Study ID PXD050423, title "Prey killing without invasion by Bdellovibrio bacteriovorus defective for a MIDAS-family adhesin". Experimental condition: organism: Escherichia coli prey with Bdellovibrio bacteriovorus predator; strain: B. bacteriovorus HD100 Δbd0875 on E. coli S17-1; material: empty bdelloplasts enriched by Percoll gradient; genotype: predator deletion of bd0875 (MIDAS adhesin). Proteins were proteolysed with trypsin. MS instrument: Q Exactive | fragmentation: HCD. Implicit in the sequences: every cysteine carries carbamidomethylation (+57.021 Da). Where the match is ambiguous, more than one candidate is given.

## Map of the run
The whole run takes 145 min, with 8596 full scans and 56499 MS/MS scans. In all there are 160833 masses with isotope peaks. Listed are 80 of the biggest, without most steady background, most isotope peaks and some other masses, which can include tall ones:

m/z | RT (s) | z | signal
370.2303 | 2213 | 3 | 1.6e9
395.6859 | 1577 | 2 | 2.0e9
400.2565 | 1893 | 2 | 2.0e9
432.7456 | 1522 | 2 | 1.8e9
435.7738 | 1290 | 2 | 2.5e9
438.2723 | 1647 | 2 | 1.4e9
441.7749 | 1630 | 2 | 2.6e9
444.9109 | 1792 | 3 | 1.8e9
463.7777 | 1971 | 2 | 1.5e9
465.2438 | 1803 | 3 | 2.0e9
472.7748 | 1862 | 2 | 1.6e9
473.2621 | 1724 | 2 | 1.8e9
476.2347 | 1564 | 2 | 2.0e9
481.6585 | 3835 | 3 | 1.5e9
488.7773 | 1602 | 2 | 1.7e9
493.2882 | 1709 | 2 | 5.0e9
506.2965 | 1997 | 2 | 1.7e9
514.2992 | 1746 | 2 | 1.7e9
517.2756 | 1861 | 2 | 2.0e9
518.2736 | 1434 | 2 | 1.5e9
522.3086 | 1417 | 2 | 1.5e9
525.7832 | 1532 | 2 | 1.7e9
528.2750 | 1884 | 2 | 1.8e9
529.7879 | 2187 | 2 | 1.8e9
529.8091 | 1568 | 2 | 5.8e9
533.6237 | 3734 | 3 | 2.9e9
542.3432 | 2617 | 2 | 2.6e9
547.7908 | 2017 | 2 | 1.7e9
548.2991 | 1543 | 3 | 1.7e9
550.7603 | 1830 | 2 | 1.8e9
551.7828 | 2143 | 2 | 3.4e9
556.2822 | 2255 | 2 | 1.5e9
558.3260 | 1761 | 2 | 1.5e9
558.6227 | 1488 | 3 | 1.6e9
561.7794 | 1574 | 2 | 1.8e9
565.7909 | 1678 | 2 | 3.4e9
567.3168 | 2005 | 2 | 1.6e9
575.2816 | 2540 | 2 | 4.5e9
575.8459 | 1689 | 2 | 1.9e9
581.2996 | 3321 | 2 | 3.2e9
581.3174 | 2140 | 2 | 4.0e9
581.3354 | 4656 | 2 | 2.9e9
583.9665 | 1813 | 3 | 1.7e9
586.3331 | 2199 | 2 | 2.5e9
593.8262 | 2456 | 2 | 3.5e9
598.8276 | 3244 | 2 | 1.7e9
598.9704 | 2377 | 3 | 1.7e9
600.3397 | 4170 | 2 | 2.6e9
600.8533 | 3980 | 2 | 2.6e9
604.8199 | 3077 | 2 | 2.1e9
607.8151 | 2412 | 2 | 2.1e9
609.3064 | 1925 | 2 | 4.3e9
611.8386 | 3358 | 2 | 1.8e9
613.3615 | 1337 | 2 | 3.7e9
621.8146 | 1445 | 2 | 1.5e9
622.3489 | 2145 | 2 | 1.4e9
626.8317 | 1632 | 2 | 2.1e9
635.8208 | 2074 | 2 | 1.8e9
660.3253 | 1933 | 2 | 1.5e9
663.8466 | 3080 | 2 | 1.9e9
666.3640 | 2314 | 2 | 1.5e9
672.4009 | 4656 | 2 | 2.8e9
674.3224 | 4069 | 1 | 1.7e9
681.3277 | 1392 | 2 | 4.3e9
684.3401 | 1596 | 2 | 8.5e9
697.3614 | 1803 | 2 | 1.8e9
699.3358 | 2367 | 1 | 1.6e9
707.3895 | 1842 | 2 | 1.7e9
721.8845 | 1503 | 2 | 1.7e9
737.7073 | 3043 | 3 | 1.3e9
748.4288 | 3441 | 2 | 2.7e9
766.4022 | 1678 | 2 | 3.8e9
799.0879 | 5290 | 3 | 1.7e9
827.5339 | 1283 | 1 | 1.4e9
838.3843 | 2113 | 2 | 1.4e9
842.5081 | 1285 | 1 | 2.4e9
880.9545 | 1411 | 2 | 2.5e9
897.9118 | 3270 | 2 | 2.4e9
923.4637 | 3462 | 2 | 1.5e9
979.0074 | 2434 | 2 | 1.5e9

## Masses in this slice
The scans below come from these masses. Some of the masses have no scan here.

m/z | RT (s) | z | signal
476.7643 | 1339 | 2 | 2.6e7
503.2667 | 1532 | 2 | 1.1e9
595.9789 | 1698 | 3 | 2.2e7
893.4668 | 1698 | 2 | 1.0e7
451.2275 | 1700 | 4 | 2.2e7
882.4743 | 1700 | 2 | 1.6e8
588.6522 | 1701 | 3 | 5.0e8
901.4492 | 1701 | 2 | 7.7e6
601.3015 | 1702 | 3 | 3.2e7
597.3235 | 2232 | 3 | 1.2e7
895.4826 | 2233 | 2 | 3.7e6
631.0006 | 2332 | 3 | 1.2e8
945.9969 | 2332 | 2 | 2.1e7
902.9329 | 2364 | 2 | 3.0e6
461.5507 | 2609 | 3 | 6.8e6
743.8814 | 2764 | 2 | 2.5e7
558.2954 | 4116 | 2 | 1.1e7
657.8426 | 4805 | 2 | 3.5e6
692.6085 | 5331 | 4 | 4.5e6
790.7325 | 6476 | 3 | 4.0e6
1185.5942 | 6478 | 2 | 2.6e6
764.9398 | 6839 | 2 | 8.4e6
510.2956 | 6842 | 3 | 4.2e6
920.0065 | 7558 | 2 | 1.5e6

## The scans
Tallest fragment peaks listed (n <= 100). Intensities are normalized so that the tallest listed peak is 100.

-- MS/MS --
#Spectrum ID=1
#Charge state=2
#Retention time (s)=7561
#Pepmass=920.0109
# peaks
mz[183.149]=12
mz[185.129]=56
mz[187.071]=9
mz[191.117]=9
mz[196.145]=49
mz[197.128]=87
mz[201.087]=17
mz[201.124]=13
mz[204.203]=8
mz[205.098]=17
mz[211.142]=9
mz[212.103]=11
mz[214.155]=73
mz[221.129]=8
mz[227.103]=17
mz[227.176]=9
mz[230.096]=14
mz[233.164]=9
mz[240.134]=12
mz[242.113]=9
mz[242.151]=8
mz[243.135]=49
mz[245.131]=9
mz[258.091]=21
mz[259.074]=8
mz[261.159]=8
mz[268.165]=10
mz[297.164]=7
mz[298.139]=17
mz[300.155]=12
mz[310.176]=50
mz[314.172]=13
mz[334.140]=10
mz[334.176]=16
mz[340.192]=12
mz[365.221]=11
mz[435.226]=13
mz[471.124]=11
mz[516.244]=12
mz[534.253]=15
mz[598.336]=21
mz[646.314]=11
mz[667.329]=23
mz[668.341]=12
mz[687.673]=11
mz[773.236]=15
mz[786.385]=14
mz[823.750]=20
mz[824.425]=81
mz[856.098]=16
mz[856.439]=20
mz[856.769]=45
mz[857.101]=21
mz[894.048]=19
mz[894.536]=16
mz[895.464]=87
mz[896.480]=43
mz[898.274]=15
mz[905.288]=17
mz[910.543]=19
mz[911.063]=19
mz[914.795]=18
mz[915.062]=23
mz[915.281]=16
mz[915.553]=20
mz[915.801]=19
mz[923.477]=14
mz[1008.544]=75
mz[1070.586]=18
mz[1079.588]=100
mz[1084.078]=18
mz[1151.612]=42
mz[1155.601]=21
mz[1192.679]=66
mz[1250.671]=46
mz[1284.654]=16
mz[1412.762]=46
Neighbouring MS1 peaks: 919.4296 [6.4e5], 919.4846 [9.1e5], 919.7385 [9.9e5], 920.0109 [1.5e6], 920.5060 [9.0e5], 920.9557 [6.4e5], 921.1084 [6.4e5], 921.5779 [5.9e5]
Candidate: LALEGYLAIAPELYFR 0.99
Identified fragments:
598.34,y4
824.43,y6
895.46,y7
1008.54,y8
1079.59,y9
1192.68,y10
1412.76,y12
185.13,b2
298.14,int(APE)
300.16,int(LEG)
314.17,int(ALE)
334.18,int(GYL)

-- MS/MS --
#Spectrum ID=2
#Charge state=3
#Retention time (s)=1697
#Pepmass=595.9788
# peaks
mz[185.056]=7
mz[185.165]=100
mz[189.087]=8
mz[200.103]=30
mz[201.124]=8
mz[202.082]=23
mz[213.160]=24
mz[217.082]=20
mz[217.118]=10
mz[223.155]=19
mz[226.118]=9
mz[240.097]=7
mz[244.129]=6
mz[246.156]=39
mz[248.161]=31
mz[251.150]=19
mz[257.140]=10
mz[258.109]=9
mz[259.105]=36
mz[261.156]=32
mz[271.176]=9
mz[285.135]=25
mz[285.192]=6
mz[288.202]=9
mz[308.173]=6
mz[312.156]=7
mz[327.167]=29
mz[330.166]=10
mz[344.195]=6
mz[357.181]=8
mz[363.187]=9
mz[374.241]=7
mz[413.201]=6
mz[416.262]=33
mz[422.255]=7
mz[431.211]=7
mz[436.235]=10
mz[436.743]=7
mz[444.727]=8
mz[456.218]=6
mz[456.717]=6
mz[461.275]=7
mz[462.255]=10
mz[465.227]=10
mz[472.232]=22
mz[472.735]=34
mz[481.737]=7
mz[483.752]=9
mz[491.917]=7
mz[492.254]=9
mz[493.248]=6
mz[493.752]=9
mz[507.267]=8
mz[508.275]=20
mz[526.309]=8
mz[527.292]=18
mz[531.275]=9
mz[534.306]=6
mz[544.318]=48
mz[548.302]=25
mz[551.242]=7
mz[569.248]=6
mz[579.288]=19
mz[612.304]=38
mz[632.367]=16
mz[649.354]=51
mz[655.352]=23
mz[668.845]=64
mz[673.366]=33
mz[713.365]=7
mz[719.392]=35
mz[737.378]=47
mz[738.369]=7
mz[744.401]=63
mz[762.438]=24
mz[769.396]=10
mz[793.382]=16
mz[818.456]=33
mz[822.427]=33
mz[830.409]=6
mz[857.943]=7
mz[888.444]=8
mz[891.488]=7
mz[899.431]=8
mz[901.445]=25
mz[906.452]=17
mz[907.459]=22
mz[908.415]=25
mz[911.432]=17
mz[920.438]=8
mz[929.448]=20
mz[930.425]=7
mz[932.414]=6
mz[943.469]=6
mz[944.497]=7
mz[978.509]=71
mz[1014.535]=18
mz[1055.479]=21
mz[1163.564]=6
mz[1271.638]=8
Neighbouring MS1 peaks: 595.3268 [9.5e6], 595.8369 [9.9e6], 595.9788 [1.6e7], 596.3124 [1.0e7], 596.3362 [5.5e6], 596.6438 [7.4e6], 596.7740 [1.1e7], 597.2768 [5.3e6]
Candidate: AAGLHLQESIAEQGALR, carrying a sodium ion in place of a proton (+21.982 Da) at an undetermined site 0.90
Identified fragments:
288.20,y2
416.26,y4
544.32,y5
673.37,y6
744.40,y7
612.30,y11^2+
668.85,y12^2+
737.38,y13^2+
822.43,y15^2+
857.94,y16^2+
200.10,b3
929.45,b9
465.23,b9^2+
271.18,y2-17
527.29,y5-17
655.35,y6-18
413.20,b8-17^2+
911.43,b9-18
456.22,b9-18^2+
456.72,b9-17^2+
901.45,a9
308.17,int(GLH)

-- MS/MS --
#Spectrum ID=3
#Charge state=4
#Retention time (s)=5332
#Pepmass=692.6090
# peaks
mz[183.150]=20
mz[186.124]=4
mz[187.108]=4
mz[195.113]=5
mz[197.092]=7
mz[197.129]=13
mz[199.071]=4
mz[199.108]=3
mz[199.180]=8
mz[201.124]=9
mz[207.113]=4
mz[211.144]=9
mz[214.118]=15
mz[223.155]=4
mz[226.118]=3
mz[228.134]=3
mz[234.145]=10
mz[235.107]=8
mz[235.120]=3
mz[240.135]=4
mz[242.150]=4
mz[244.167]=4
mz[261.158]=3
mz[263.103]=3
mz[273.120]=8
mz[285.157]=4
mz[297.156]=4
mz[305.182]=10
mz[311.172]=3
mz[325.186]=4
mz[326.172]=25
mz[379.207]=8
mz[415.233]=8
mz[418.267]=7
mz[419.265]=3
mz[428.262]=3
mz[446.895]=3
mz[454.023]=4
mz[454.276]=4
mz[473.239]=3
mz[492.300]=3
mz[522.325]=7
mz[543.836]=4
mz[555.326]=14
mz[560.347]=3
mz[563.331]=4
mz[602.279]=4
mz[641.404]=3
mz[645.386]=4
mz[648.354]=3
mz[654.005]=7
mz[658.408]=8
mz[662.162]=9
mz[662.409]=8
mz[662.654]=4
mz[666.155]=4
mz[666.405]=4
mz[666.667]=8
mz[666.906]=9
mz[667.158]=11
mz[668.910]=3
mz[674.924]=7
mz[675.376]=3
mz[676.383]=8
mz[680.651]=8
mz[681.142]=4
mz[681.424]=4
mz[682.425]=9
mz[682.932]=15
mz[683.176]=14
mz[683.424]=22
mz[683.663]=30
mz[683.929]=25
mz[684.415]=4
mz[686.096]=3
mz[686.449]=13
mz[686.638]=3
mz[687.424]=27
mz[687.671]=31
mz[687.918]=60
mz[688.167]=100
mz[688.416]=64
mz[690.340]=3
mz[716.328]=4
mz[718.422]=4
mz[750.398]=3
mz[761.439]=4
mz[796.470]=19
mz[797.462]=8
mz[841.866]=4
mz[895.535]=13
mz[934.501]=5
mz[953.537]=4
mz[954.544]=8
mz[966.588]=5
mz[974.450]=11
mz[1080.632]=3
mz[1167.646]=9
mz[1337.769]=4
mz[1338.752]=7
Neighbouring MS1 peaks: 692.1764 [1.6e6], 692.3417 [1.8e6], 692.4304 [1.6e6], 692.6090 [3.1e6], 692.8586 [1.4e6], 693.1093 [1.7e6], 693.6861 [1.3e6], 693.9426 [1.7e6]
Candidate: VNPIDFENSEGNLGLSNAVLQHLASK at M+1 0.90
Identified fragments:
234.15,y2
305.18,y3
418.27,y4
555.33,y5
796.47,y7
895.54,y8
966.59,y9
1080.63,y10
1167.65,y11
1337.77,y13
214.12,b2
311.17,b3
201.12,y4-17^2+
197.09,b2-17
186.12,a2

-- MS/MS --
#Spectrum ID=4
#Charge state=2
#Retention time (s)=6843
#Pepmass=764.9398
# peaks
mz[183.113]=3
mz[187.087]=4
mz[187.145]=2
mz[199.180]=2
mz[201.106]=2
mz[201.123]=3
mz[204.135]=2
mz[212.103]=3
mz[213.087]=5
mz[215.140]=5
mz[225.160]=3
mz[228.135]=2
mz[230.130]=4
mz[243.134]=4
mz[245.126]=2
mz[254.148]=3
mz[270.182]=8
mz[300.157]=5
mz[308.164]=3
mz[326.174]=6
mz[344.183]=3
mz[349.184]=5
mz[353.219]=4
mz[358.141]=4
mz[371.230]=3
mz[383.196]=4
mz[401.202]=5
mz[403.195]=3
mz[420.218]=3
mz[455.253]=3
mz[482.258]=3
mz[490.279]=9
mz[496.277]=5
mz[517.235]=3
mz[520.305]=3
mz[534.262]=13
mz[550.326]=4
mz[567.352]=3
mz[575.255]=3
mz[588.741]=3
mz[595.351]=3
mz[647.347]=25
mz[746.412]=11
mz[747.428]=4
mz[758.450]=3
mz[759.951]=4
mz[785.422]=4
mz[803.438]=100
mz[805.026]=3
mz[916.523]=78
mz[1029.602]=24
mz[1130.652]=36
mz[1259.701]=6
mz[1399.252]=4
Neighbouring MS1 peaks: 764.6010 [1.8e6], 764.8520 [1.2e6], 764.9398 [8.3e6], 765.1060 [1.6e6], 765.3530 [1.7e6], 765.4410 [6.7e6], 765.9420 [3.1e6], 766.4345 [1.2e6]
Candidate: VGLETLLGVLNASSR 0.99
Identified fragments:
349.18,y3
420.22,y4
534.26,y5
647.35,y6
746.41,y7
803.44,y8
916.52,y9
1029.60,y10
1130.65,y11
1259.70,y12
270.18,b3
245.13,y2-17
403.20,y4-17
517.24,y5-17
785.42,y8-18
482.26,b5-18
595.35,b6-18
187.15,int(TL-28)
215.14,int(TL)
228.14,int(LN)
243.13,int(LE)
300.16,int(GLE)
344.18,int(LET)
401.20,int(GLET)

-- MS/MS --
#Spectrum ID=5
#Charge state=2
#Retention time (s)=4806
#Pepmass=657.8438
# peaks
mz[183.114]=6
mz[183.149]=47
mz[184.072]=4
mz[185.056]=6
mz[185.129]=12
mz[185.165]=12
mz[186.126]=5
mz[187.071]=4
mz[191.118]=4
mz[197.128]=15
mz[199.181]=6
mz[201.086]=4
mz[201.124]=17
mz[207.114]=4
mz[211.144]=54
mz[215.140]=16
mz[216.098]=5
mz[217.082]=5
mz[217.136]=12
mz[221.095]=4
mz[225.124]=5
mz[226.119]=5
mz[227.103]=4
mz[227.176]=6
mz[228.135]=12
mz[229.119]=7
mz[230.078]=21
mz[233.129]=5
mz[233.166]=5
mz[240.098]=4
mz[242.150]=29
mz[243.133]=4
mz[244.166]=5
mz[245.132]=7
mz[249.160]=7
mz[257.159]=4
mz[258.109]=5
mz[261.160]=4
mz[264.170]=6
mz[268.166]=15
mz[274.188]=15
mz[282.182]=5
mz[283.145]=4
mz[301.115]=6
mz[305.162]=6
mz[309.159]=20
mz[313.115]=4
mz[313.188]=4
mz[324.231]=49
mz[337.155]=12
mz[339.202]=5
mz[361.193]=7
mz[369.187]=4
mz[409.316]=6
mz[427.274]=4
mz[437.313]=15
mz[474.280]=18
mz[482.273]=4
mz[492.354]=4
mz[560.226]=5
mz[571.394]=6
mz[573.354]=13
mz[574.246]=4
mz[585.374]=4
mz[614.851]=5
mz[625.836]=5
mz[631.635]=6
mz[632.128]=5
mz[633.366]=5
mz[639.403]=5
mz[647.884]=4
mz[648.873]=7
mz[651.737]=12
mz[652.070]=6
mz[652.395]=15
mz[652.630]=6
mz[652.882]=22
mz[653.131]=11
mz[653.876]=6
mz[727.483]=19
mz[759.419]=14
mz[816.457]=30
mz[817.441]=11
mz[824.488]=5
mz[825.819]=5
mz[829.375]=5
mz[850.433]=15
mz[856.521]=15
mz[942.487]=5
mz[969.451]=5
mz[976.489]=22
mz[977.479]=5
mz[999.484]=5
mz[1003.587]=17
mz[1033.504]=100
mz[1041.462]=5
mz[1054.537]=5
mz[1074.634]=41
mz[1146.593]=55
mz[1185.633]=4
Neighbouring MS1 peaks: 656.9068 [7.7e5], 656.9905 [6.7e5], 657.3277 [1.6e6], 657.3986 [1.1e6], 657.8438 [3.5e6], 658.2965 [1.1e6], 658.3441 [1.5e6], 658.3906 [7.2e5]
Candidate: APLGCGWVIWR 0.99
Identified fragments:
361.19,y2
474.28,y3
573.35,y4
759.42,y5
816.46,y6
976.49,y7
1033.50,y8
1146.59,y9
282.18,b3
339.20,b4
264.17,b3-18
268.17,int(PLG)

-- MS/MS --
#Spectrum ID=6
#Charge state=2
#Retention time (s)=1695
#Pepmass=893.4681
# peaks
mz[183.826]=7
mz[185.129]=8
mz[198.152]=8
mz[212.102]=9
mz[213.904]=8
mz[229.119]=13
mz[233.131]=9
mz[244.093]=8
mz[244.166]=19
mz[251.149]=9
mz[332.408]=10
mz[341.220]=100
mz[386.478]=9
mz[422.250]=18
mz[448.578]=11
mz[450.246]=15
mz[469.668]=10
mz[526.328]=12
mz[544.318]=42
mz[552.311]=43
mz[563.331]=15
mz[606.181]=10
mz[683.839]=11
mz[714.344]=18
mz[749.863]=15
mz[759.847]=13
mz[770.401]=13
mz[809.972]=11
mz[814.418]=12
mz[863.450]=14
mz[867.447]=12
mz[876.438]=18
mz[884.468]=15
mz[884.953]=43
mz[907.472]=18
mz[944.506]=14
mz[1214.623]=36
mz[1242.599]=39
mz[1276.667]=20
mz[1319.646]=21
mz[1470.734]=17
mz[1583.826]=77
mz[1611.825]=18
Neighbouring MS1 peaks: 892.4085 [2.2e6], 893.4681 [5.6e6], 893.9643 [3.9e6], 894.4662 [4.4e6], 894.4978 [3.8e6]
Candidate: not identified

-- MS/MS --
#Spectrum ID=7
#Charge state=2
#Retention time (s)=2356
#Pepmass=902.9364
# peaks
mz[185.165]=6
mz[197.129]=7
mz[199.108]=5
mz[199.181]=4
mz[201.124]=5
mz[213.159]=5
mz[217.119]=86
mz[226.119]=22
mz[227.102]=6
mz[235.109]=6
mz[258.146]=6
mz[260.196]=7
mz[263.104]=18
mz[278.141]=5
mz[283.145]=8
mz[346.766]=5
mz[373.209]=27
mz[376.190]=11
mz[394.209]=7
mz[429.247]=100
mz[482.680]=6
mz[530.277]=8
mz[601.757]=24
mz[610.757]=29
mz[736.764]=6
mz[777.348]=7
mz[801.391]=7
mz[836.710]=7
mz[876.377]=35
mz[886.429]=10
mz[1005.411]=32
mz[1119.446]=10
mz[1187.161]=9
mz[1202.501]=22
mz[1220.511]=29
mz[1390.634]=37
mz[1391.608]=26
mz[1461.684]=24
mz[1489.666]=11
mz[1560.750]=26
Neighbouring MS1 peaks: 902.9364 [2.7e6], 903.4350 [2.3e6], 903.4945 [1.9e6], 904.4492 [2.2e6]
Candidate: RMIEACDENTIGVVPT 0.99
Identified fragments:
217.12,y2
530.28,b4
876.38,b7
1005.41,b8
1119.45,b9
1220.51,b10
610.76,b10^2+
1390.63,b12
1489.67,b13
199.11,y2-18
1202.50,b10-18
601.76,b10-18^2+
1461.68,a13
197.13,int(VP)

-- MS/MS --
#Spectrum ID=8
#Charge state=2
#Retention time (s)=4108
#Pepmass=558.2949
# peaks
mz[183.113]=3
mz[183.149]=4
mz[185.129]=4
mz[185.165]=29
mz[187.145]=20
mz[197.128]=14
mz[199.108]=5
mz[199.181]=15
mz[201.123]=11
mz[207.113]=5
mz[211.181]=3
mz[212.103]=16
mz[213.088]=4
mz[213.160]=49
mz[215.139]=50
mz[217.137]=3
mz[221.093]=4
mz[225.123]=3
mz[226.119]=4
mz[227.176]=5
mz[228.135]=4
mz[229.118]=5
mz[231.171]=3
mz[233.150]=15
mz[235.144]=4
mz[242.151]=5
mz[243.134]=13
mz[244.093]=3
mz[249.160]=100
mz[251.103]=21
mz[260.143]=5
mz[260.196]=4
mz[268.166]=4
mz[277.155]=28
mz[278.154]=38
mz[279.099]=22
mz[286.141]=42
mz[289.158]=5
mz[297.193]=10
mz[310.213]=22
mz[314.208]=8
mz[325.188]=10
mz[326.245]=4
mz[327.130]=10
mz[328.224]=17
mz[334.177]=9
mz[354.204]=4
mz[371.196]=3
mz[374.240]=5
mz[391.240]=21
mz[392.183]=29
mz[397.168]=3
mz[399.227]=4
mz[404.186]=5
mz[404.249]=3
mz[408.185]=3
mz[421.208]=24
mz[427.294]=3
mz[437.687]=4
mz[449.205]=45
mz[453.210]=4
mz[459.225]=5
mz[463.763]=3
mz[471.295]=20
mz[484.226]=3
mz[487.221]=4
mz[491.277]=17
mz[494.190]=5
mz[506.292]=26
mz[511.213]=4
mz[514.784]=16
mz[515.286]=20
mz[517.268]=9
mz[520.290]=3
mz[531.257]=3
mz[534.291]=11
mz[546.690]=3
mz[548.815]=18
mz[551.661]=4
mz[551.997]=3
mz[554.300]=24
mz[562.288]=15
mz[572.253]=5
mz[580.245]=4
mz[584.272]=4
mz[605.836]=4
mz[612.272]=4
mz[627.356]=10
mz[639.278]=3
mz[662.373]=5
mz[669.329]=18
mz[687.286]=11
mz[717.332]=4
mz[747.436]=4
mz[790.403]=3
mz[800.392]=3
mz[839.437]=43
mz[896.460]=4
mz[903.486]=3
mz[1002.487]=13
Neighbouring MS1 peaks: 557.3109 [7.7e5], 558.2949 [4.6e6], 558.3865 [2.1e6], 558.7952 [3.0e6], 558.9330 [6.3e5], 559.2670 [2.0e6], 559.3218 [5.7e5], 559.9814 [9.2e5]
Candidate: LYGIDYLMK 0.99
Identified fragments:
278.15,y2
391.24,y3
554.30,y4
669.33,y5
839.44,y7
277.16,b2
334.18,b3
562.29,b5
260.14,y2-18
249.16,a2
534.29,a5
286.14,int(GID)
392.18,int(IDY)
449.21,int(YGID)

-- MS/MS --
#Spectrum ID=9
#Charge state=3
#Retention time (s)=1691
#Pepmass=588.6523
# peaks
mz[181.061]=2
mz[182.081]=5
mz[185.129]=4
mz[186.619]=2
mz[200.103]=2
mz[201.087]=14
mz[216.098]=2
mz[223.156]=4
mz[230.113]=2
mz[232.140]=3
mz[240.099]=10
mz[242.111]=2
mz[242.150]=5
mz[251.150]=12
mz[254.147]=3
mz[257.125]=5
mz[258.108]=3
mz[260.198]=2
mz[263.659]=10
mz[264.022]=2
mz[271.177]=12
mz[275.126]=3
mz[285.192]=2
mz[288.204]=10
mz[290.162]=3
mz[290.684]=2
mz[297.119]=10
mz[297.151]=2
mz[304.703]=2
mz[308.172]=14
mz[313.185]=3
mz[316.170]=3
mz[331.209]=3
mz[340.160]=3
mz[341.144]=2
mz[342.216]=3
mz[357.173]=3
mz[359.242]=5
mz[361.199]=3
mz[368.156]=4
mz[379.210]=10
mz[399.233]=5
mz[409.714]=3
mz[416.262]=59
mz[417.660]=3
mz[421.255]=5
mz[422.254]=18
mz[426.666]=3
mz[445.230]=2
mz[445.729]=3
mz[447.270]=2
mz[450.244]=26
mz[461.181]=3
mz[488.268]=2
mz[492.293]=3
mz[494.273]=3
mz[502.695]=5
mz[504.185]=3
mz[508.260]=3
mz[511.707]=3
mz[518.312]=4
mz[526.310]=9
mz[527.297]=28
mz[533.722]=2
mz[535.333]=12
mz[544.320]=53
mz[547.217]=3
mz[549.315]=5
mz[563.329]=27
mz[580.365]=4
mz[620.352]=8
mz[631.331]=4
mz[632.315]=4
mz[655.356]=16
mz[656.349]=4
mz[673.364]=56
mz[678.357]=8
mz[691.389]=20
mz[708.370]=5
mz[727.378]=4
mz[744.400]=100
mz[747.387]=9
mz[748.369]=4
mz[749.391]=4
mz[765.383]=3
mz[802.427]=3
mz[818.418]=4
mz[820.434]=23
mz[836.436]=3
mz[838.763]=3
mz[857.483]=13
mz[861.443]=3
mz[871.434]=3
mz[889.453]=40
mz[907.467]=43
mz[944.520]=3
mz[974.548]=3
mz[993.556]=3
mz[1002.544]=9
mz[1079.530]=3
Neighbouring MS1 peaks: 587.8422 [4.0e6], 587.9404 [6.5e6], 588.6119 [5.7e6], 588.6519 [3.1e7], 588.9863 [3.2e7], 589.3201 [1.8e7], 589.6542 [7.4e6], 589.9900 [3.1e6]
Compared with scan 2, the neutral mass is about 21.98 Da lighter. Shared peaks include scan 2's b3, y2, y4, y5, y6 and y7. Shifted by that mass: that scan's b9 to 907.47.
Candidate: AAGLHLQESIAEQGALR 0.99
Identified fragments:
288.20,y2
359.24,y3
416.26,y4
544.32,y5
673.36,y6
744.40,y7
857.48,y8
944.52,y9
200.10,b3
313.19,b4
450.24,b5
563.33,b6
691.39,b7
820.43,b8
907.47,b9
271.18,y2-17
342.22,y3-17
399.23,y4-17
527.30,y5-17
655.36,y6-18
727.38,y7-17
802.43,b8-18
889.45,b9-18
445.23,b9-18^2+
445.73,b9-17^2+
1002.54,b10-18
285.19,a4
422.25,a5
535.33,a6
185.13,int(IA)
201.09,int(AE)
223.16,int(LH-28)
230.11,int(QE-28)
240.10,int(QE-18)
242.15,int(LQ)
251.15,int(LH)
257.13,int(QGA)
258.11,int(QE)
308.17,int(GLH)
379.21,int(HLQ)
421.26,int(GLHL)
492.29,int(LHLQ)

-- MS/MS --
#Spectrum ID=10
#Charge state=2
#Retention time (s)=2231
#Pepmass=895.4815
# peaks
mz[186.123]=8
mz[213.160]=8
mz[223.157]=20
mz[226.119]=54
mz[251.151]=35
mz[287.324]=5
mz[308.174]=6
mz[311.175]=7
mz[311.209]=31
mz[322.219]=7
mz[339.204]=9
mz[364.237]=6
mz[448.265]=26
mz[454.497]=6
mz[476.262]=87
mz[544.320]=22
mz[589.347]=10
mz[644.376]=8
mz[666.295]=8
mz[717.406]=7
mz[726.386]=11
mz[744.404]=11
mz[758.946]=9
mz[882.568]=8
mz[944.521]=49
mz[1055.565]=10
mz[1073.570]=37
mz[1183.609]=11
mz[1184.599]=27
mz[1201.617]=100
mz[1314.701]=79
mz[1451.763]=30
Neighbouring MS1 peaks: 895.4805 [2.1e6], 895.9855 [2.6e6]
Relative to scan 9, this peptide measures about 26.01 Da heavier. Recurring here: scan 9's y5, y7 and y9. Shifted by that mass: scan 9's b3 to 226.12, b4 to 339.20, b5 to 476.26, b6 to 589.35, b7 to 717.41.
Candidate: (+26)-AAGLHLQESIAEQGALR 0.85
Identified fragments:
544.32,y5
744.40,y7
944.52,y9
1073.57,y10
1201.62,y11
1314.70,y12
1451.76,y13
726.39,y13^2+
226.12,b3
339.20,b4
476.26,b5
589.35,b6
717.41,b7
1183.61,y11-18
1184.60,y11-17
311.21,a4
448.27,a5
223.16,int(LH-28)
251.15,int(LH)
308.17,int(GLH)
364.24,int(LHL)

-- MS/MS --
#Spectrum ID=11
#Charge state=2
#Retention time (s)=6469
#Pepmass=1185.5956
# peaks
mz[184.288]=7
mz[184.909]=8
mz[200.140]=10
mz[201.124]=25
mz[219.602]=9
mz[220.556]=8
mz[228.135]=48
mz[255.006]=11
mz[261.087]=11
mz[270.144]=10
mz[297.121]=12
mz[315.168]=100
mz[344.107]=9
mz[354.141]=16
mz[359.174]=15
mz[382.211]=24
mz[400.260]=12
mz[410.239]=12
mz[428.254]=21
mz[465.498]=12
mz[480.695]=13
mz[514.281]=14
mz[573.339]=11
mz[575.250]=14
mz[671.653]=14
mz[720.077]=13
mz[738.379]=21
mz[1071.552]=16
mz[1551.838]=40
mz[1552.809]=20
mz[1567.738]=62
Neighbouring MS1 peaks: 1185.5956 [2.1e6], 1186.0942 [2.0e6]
Candidate: SINLMEMPGLNVGYLSYNVQK 0.90
Identified fragments:
738.38,y6
1071.55,y9
1551.84,y14
201.12,b2
315.17,b3
428.25,b4
410.24,b4-18
400.26,a4
359.17,int(NLM)
382.21,int(PGLN)

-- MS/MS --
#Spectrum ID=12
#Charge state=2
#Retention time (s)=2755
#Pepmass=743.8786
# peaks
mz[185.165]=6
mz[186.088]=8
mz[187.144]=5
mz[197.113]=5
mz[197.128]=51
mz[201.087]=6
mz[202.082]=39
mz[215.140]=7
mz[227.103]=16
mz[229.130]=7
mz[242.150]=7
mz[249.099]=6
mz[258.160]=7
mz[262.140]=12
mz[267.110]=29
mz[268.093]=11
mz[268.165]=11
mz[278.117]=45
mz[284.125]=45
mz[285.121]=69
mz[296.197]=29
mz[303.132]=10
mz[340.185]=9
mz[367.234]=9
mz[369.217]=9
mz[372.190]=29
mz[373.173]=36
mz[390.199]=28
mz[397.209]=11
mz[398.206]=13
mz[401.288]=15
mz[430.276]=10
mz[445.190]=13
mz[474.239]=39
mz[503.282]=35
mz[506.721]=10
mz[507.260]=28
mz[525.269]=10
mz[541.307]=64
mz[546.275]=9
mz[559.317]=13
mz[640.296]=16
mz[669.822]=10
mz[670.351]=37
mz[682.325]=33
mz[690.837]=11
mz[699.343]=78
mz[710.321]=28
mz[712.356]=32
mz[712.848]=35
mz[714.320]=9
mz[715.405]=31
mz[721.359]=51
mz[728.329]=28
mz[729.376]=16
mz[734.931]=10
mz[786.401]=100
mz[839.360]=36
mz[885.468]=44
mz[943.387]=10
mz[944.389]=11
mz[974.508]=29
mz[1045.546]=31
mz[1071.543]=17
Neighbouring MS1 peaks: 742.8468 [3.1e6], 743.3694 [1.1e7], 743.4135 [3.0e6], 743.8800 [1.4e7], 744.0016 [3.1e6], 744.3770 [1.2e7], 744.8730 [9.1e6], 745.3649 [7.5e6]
Candidate: NSTLWVGPEIQDK 0.99
Identified fragments:
262.14,y2
390.20,y3
503.28,y4
729.38,y6
786.40,y7
885.47,y8
1071.54,y9
202.08,b2
303.13,b3
372.19,y3-18
373.17,y3-17
712.36,y6-17
285.12,b3-18
398.21,b4-18
284.13,int(GPE)
340.19,int(PEI)
397.21,int(GPEI)

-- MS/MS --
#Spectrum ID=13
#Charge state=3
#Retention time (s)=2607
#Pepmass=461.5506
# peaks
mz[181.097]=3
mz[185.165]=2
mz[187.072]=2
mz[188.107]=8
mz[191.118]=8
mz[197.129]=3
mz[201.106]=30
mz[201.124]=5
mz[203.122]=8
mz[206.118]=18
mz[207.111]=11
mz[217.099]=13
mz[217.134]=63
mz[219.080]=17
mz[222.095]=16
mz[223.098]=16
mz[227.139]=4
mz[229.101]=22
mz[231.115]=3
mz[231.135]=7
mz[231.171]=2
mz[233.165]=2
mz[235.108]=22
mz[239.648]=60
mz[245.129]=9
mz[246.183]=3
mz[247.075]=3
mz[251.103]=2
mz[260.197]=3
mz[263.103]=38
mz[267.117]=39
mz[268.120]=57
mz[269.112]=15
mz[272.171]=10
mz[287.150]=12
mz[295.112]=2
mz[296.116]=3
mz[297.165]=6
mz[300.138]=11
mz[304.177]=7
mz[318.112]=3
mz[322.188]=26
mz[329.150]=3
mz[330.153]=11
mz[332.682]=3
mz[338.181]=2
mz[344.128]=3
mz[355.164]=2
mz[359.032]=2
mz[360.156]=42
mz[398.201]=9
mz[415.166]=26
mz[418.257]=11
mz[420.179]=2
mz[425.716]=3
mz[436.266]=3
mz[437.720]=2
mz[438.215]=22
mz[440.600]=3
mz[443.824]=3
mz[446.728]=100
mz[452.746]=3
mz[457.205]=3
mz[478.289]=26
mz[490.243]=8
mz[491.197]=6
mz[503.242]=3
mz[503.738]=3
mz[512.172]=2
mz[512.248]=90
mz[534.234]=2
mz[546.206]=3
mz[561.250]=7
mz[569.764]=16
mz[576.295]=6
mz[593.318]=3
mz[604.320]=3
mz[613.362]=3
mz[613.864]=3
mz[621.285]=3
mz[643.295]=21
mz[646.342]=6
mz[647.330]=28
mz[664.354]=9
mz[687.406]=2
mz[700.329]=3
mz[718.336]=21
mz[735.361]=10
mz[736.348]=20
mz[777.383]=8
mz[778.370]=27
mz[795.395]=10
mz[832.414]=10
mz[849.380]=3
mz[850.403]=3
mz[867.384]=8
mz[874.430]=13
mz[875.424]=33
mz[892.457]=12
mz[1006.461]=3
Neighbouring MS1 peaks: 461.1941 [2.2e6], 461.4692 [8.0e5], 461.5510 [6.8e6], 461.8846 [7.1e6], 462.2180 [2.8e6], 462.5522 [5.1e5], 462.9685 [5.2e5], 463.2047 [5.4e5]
Candidate: PFDMPMADFRR 0.99
Identified fragments:
478.29,y3
239.65,y3^2+
593.32,y4
297.17,y4^2+
664.35,y5
332.68,y5^2+
795.40,y6
398.20,y6^2+
446.73,y7^2+
512.25,y8^2+
569.76,y9^2+
643.30,y10^2+
245.13,b2
360.16,b3
491.20,b4
231.14,y3-17^2+
576.30,y4-17
646.34,y5-18
647.33,y5-17
777.38,y6-18
778.37,y6-17
874.43,y7-18
875.42,y7-17
437.72,y7-18^2+
438.22,y7-17^2+
1006.46,y8-17
503.24,y8-18^2+
503.74,y8-17^2+
561.25,y9-17^2+
217.13,a2
187.07,int(AD)
201.11,int(MP-28)
219.08,int(DM-28)
229.10,int(MP)
235.11,int(FD-28)
247.08,int(DM)
263.10,int(FD)
300.14,int(PMA)
304.18,int(FR)
318.11,int(MAD)
344.13,int(DMP)
415.17,int(PMAD)
490.24,int(ADFR)
718.34,int(PMADFR)

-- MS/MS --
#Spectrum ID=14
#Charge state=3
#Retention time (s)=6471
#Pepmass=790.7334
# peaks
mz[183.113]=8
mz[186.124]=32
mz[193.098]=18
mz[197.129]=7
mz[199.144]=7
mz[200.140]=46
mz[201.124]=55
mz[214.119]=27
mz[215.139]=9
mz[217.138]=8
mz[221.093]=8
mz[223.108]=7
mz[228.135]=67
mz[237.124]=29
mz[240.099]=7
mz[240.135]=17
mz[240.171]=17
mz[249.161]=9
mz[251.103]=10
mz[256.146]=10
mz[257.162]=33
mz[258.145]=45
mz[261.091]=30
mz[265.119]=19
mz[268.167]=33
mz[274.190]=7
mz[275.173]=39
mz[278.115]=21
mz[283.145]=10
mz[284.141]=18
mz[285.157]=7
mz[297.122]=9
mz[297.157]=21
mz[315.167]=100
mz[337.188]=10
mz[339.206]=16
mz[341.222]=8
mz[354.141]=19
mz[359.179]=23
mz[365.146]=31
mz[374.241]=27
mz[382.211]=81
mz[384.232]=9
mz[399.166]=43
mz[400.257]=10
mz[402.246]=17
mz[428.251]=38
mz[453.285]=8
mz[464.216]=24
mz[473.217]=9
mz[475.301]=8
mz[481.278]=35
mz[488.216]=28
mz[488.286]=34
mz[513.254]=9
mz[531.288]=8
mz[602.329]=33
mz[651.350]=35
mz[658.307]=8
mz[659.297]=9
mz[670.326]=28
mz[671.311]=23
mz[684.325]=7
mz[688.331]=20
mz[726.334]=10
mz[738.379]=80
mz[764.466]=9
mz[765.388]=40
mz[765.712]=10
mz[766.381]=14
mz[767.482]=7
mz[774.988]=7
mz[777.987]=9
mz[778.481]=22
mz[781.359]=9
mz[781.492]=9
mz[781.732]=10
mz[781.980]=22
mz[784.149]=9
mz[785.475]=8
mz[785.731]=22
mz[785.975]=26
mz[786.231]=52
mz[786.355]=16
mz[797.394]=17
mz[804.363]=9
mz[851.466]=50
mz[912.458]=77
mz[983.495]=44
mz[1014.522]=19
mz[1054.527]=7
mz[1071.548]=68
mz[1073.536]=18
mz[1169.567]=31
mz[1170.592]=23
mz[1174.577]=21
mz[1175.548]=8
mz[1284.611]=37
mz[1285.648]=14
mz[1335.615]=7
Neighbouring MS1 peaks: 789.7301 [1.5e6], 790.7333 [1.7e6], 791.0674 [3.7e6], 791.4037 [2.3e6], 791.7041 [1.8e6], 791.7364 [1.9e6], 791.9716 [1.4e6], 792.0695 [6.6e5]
The same neutral mass as scan 11, in a different charge state and at about the same time. Shared peaks include that scan's b2, b3, b4, y6 and y9.
Candidate: SINLMEMPGLNVGYLSYNVQK 0.99
Identified fragments:
275.17,y2
374.24,y3
488.29,y4
651.35,y5
738.38,y6
851.47,y7
1014.52,y8
1071.55,y9
201.12,b2
315.17,b3
428.25,b4
688.33,b6
257.16,y2-18
258.15,y2-17
1054.53,y9-17
183.11,b2-18
297.16,b3-18
670.33,b6-18
671.31,b6-17
400.26,a4
268.17,int(PGL)
285.16,int(GLN)
341.22,int(INL)
365.15,int(SYN)
382.21,int(PGLN)
464.22,int(SYNV)
481.28,int(PGLNV)
488.22,int(NLME)

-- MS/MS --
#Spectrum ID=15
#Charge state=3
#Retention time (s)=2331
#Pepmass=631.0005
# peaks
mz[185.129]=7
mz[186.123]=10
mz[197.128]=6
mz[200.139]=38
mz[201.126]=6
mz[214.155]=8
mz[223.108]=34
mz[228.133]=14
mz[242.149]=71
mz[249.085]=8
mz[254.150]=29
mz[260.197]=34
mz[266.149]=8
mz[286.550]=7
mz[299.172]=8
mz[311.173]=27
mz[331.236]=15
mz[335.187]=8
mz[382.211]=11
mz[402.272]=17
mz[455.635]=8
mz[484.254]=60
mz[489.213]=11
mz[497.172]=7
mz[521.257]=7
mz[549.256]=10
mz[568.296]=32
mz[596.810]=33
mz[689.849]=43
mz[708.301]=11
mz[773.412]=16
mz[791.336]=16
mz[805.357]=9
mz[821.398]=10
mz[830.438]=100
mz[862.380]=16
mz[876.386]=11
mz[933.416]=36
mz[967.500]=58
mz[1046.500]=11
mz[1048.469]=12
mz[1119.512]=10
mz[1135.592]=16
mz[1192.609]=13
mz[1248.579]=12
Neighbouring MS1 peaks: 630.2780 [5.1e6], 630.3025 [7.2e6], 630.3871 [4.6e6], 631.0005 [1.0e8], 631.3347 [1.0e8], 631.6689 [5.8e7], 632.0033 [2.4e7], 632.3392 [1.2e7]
Candidate: AGIASLWGPAHGGANEAALK 0.99
Identified fragments:
260.20,y2
331.24,y3
402.27,y4
773.41,y8
830.44,y9
967.50,y10
484.25,y10^2+
1135.59,y12
568.30,y12^2+
1192.61,y13
596.81,y13^2+
689.85,y14^2+
242.15,b3
382.21,b5-18
214.16,a3
185.13,int(IA)
201.13,int(SL)

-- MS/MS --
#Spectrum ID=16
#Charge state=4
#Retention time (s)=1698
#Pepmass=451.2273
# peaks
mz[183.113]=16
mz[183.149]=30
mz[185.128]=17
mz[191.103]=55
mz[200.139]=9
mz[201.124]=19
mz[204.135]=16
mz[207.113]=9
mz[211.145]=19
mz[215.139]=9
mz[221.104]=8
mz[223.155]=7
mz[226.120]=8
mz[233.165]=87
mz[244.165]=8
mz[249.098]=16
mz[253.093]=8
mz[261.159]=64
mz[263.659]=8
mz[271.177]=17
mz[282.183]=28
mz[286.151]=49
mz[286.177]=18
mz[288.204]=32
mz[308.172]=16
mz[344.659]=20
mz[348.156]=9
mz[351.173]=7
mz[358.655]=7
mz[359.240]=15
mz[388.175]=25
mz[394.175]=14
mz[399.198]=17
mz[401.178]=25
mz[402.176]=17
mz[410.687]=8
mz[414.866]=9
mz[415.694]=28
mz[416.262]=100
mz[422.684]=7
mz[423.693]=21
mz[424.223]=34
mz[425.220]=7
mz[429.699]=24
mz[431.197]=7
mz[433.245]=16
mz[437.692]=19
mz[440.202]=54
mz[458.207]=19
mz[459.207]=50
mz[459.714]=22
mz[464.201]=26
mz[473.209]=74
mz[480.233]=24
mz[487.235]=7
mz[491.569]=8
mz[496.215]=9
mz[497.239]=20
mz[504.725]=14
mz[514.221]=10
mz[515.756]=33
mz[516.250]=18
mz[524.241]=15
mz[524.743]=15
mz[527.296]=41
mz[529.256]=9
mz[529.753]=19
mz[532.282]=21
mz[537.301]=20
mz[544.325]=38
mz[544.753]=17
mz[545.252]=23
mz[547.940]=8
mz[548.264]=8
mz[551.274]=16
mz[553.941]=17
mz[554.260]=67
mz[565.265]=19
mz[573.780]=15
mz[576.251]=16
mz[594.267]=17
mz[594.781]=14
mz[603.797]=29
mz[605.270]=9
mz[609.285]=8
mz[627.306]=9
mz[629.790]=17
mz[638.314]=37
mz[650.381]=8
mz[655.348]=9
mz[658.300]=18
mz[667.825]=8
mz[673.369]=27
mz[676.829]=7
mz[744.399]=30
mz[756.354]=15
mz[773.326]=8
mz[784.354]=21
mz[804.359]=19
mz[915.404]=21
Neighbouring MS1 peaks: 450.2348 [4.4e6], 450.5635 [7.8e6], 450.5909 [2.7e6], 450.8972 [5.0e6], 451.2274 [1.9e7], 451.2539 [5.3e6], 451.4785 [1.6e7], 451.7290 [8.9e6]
Compared with scan 9, this peptide measures about 37.95 Da heavier. The peaks in common include scan 9's y2, y3, y4, y5, y6 and y7.
Candidate: AAGLHLQESIAEQGALR, carrying a calcium ion in place of two protons (+37.947 Da) at an undetermined site 0.90
Identified fragments:
288.20,y2
359.24,y3
416.26,y4
544.33,y5
673.37,y6
744.40,y7
676.83,y12^2+
497.24,y13^3+
553.94,y15^3+
429.70,b8^2+
473.21,b9^2+
529.75,b10^2+
565.27,b11^2+
629.79,b12^2+
271.18,y2-17
527.30,y5-17
655.35,y6-18
667.83,y12-18^2+
464.20,b9-18^2+
308.17,int(GLH)

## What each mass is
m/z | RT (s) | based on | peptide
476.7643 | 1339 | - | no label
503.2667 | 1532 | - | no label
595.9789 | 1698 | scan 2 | AAGLHLQESIAEQGALR plus a sodium ion in place of a proton (+21.982 Da), site not determined
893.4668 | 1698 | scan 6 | no label
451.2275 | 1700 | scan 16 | AAGLHLQESIAEQGALR with a calcium ion in place of two protons (+37.947 Da); the site is not settled
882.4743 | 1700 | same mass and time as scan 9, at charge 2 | AAGLHLQESIAEQGALR
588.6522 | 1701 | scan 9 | AAGLHLQESIAEQGALR
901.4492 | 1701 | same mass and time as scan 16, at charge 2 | AAGLHLQESIAEQGALR, carrying a calcium ion in place of two protons (+37.947 Da) at an undetermined site
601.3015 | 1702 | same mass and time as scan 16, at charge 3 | AAGLHLQESIAEQGALR, carrying a calcium ion in place of two protons (+37.947 Da) at an undetermined site
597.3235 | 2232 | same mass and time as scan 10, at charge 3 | (+26)-AAGLHLQESIAEQGALR
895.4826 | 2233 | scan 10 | (+26)-AAGLHLQESIAEQGALR
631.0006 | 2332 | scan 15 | AGIASLWGPAHGGANEAALK
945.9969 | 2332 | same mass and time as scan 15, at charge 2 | AGIASLWGPAHGGANEAALK
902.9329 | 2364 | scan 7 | RMIEACDENTIGVVPT
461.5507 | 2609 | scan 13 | PFDMPMADFRR
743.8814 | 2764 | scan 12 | NSTLWVGPEIQDK
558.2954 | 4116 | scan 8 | LYGIDYLMK
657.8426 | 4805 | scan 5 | APLGCGWVIWR
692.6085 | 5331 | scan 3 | VNPIDFENSEGNLGLSNAVLQHLASK at M+1
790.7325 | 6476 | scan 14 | SINLMEMPGLNVGYLSYNVQK
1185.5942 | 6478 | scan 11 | SINLMEMPGLNVGYLSYNVQK
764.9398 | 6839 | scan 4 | VGLETLLGVLNASSR
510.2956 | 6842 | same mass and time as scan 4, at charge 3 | VGLETLLGVLNASSR
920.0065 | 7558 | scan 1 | LALEGYLAIAPELYFR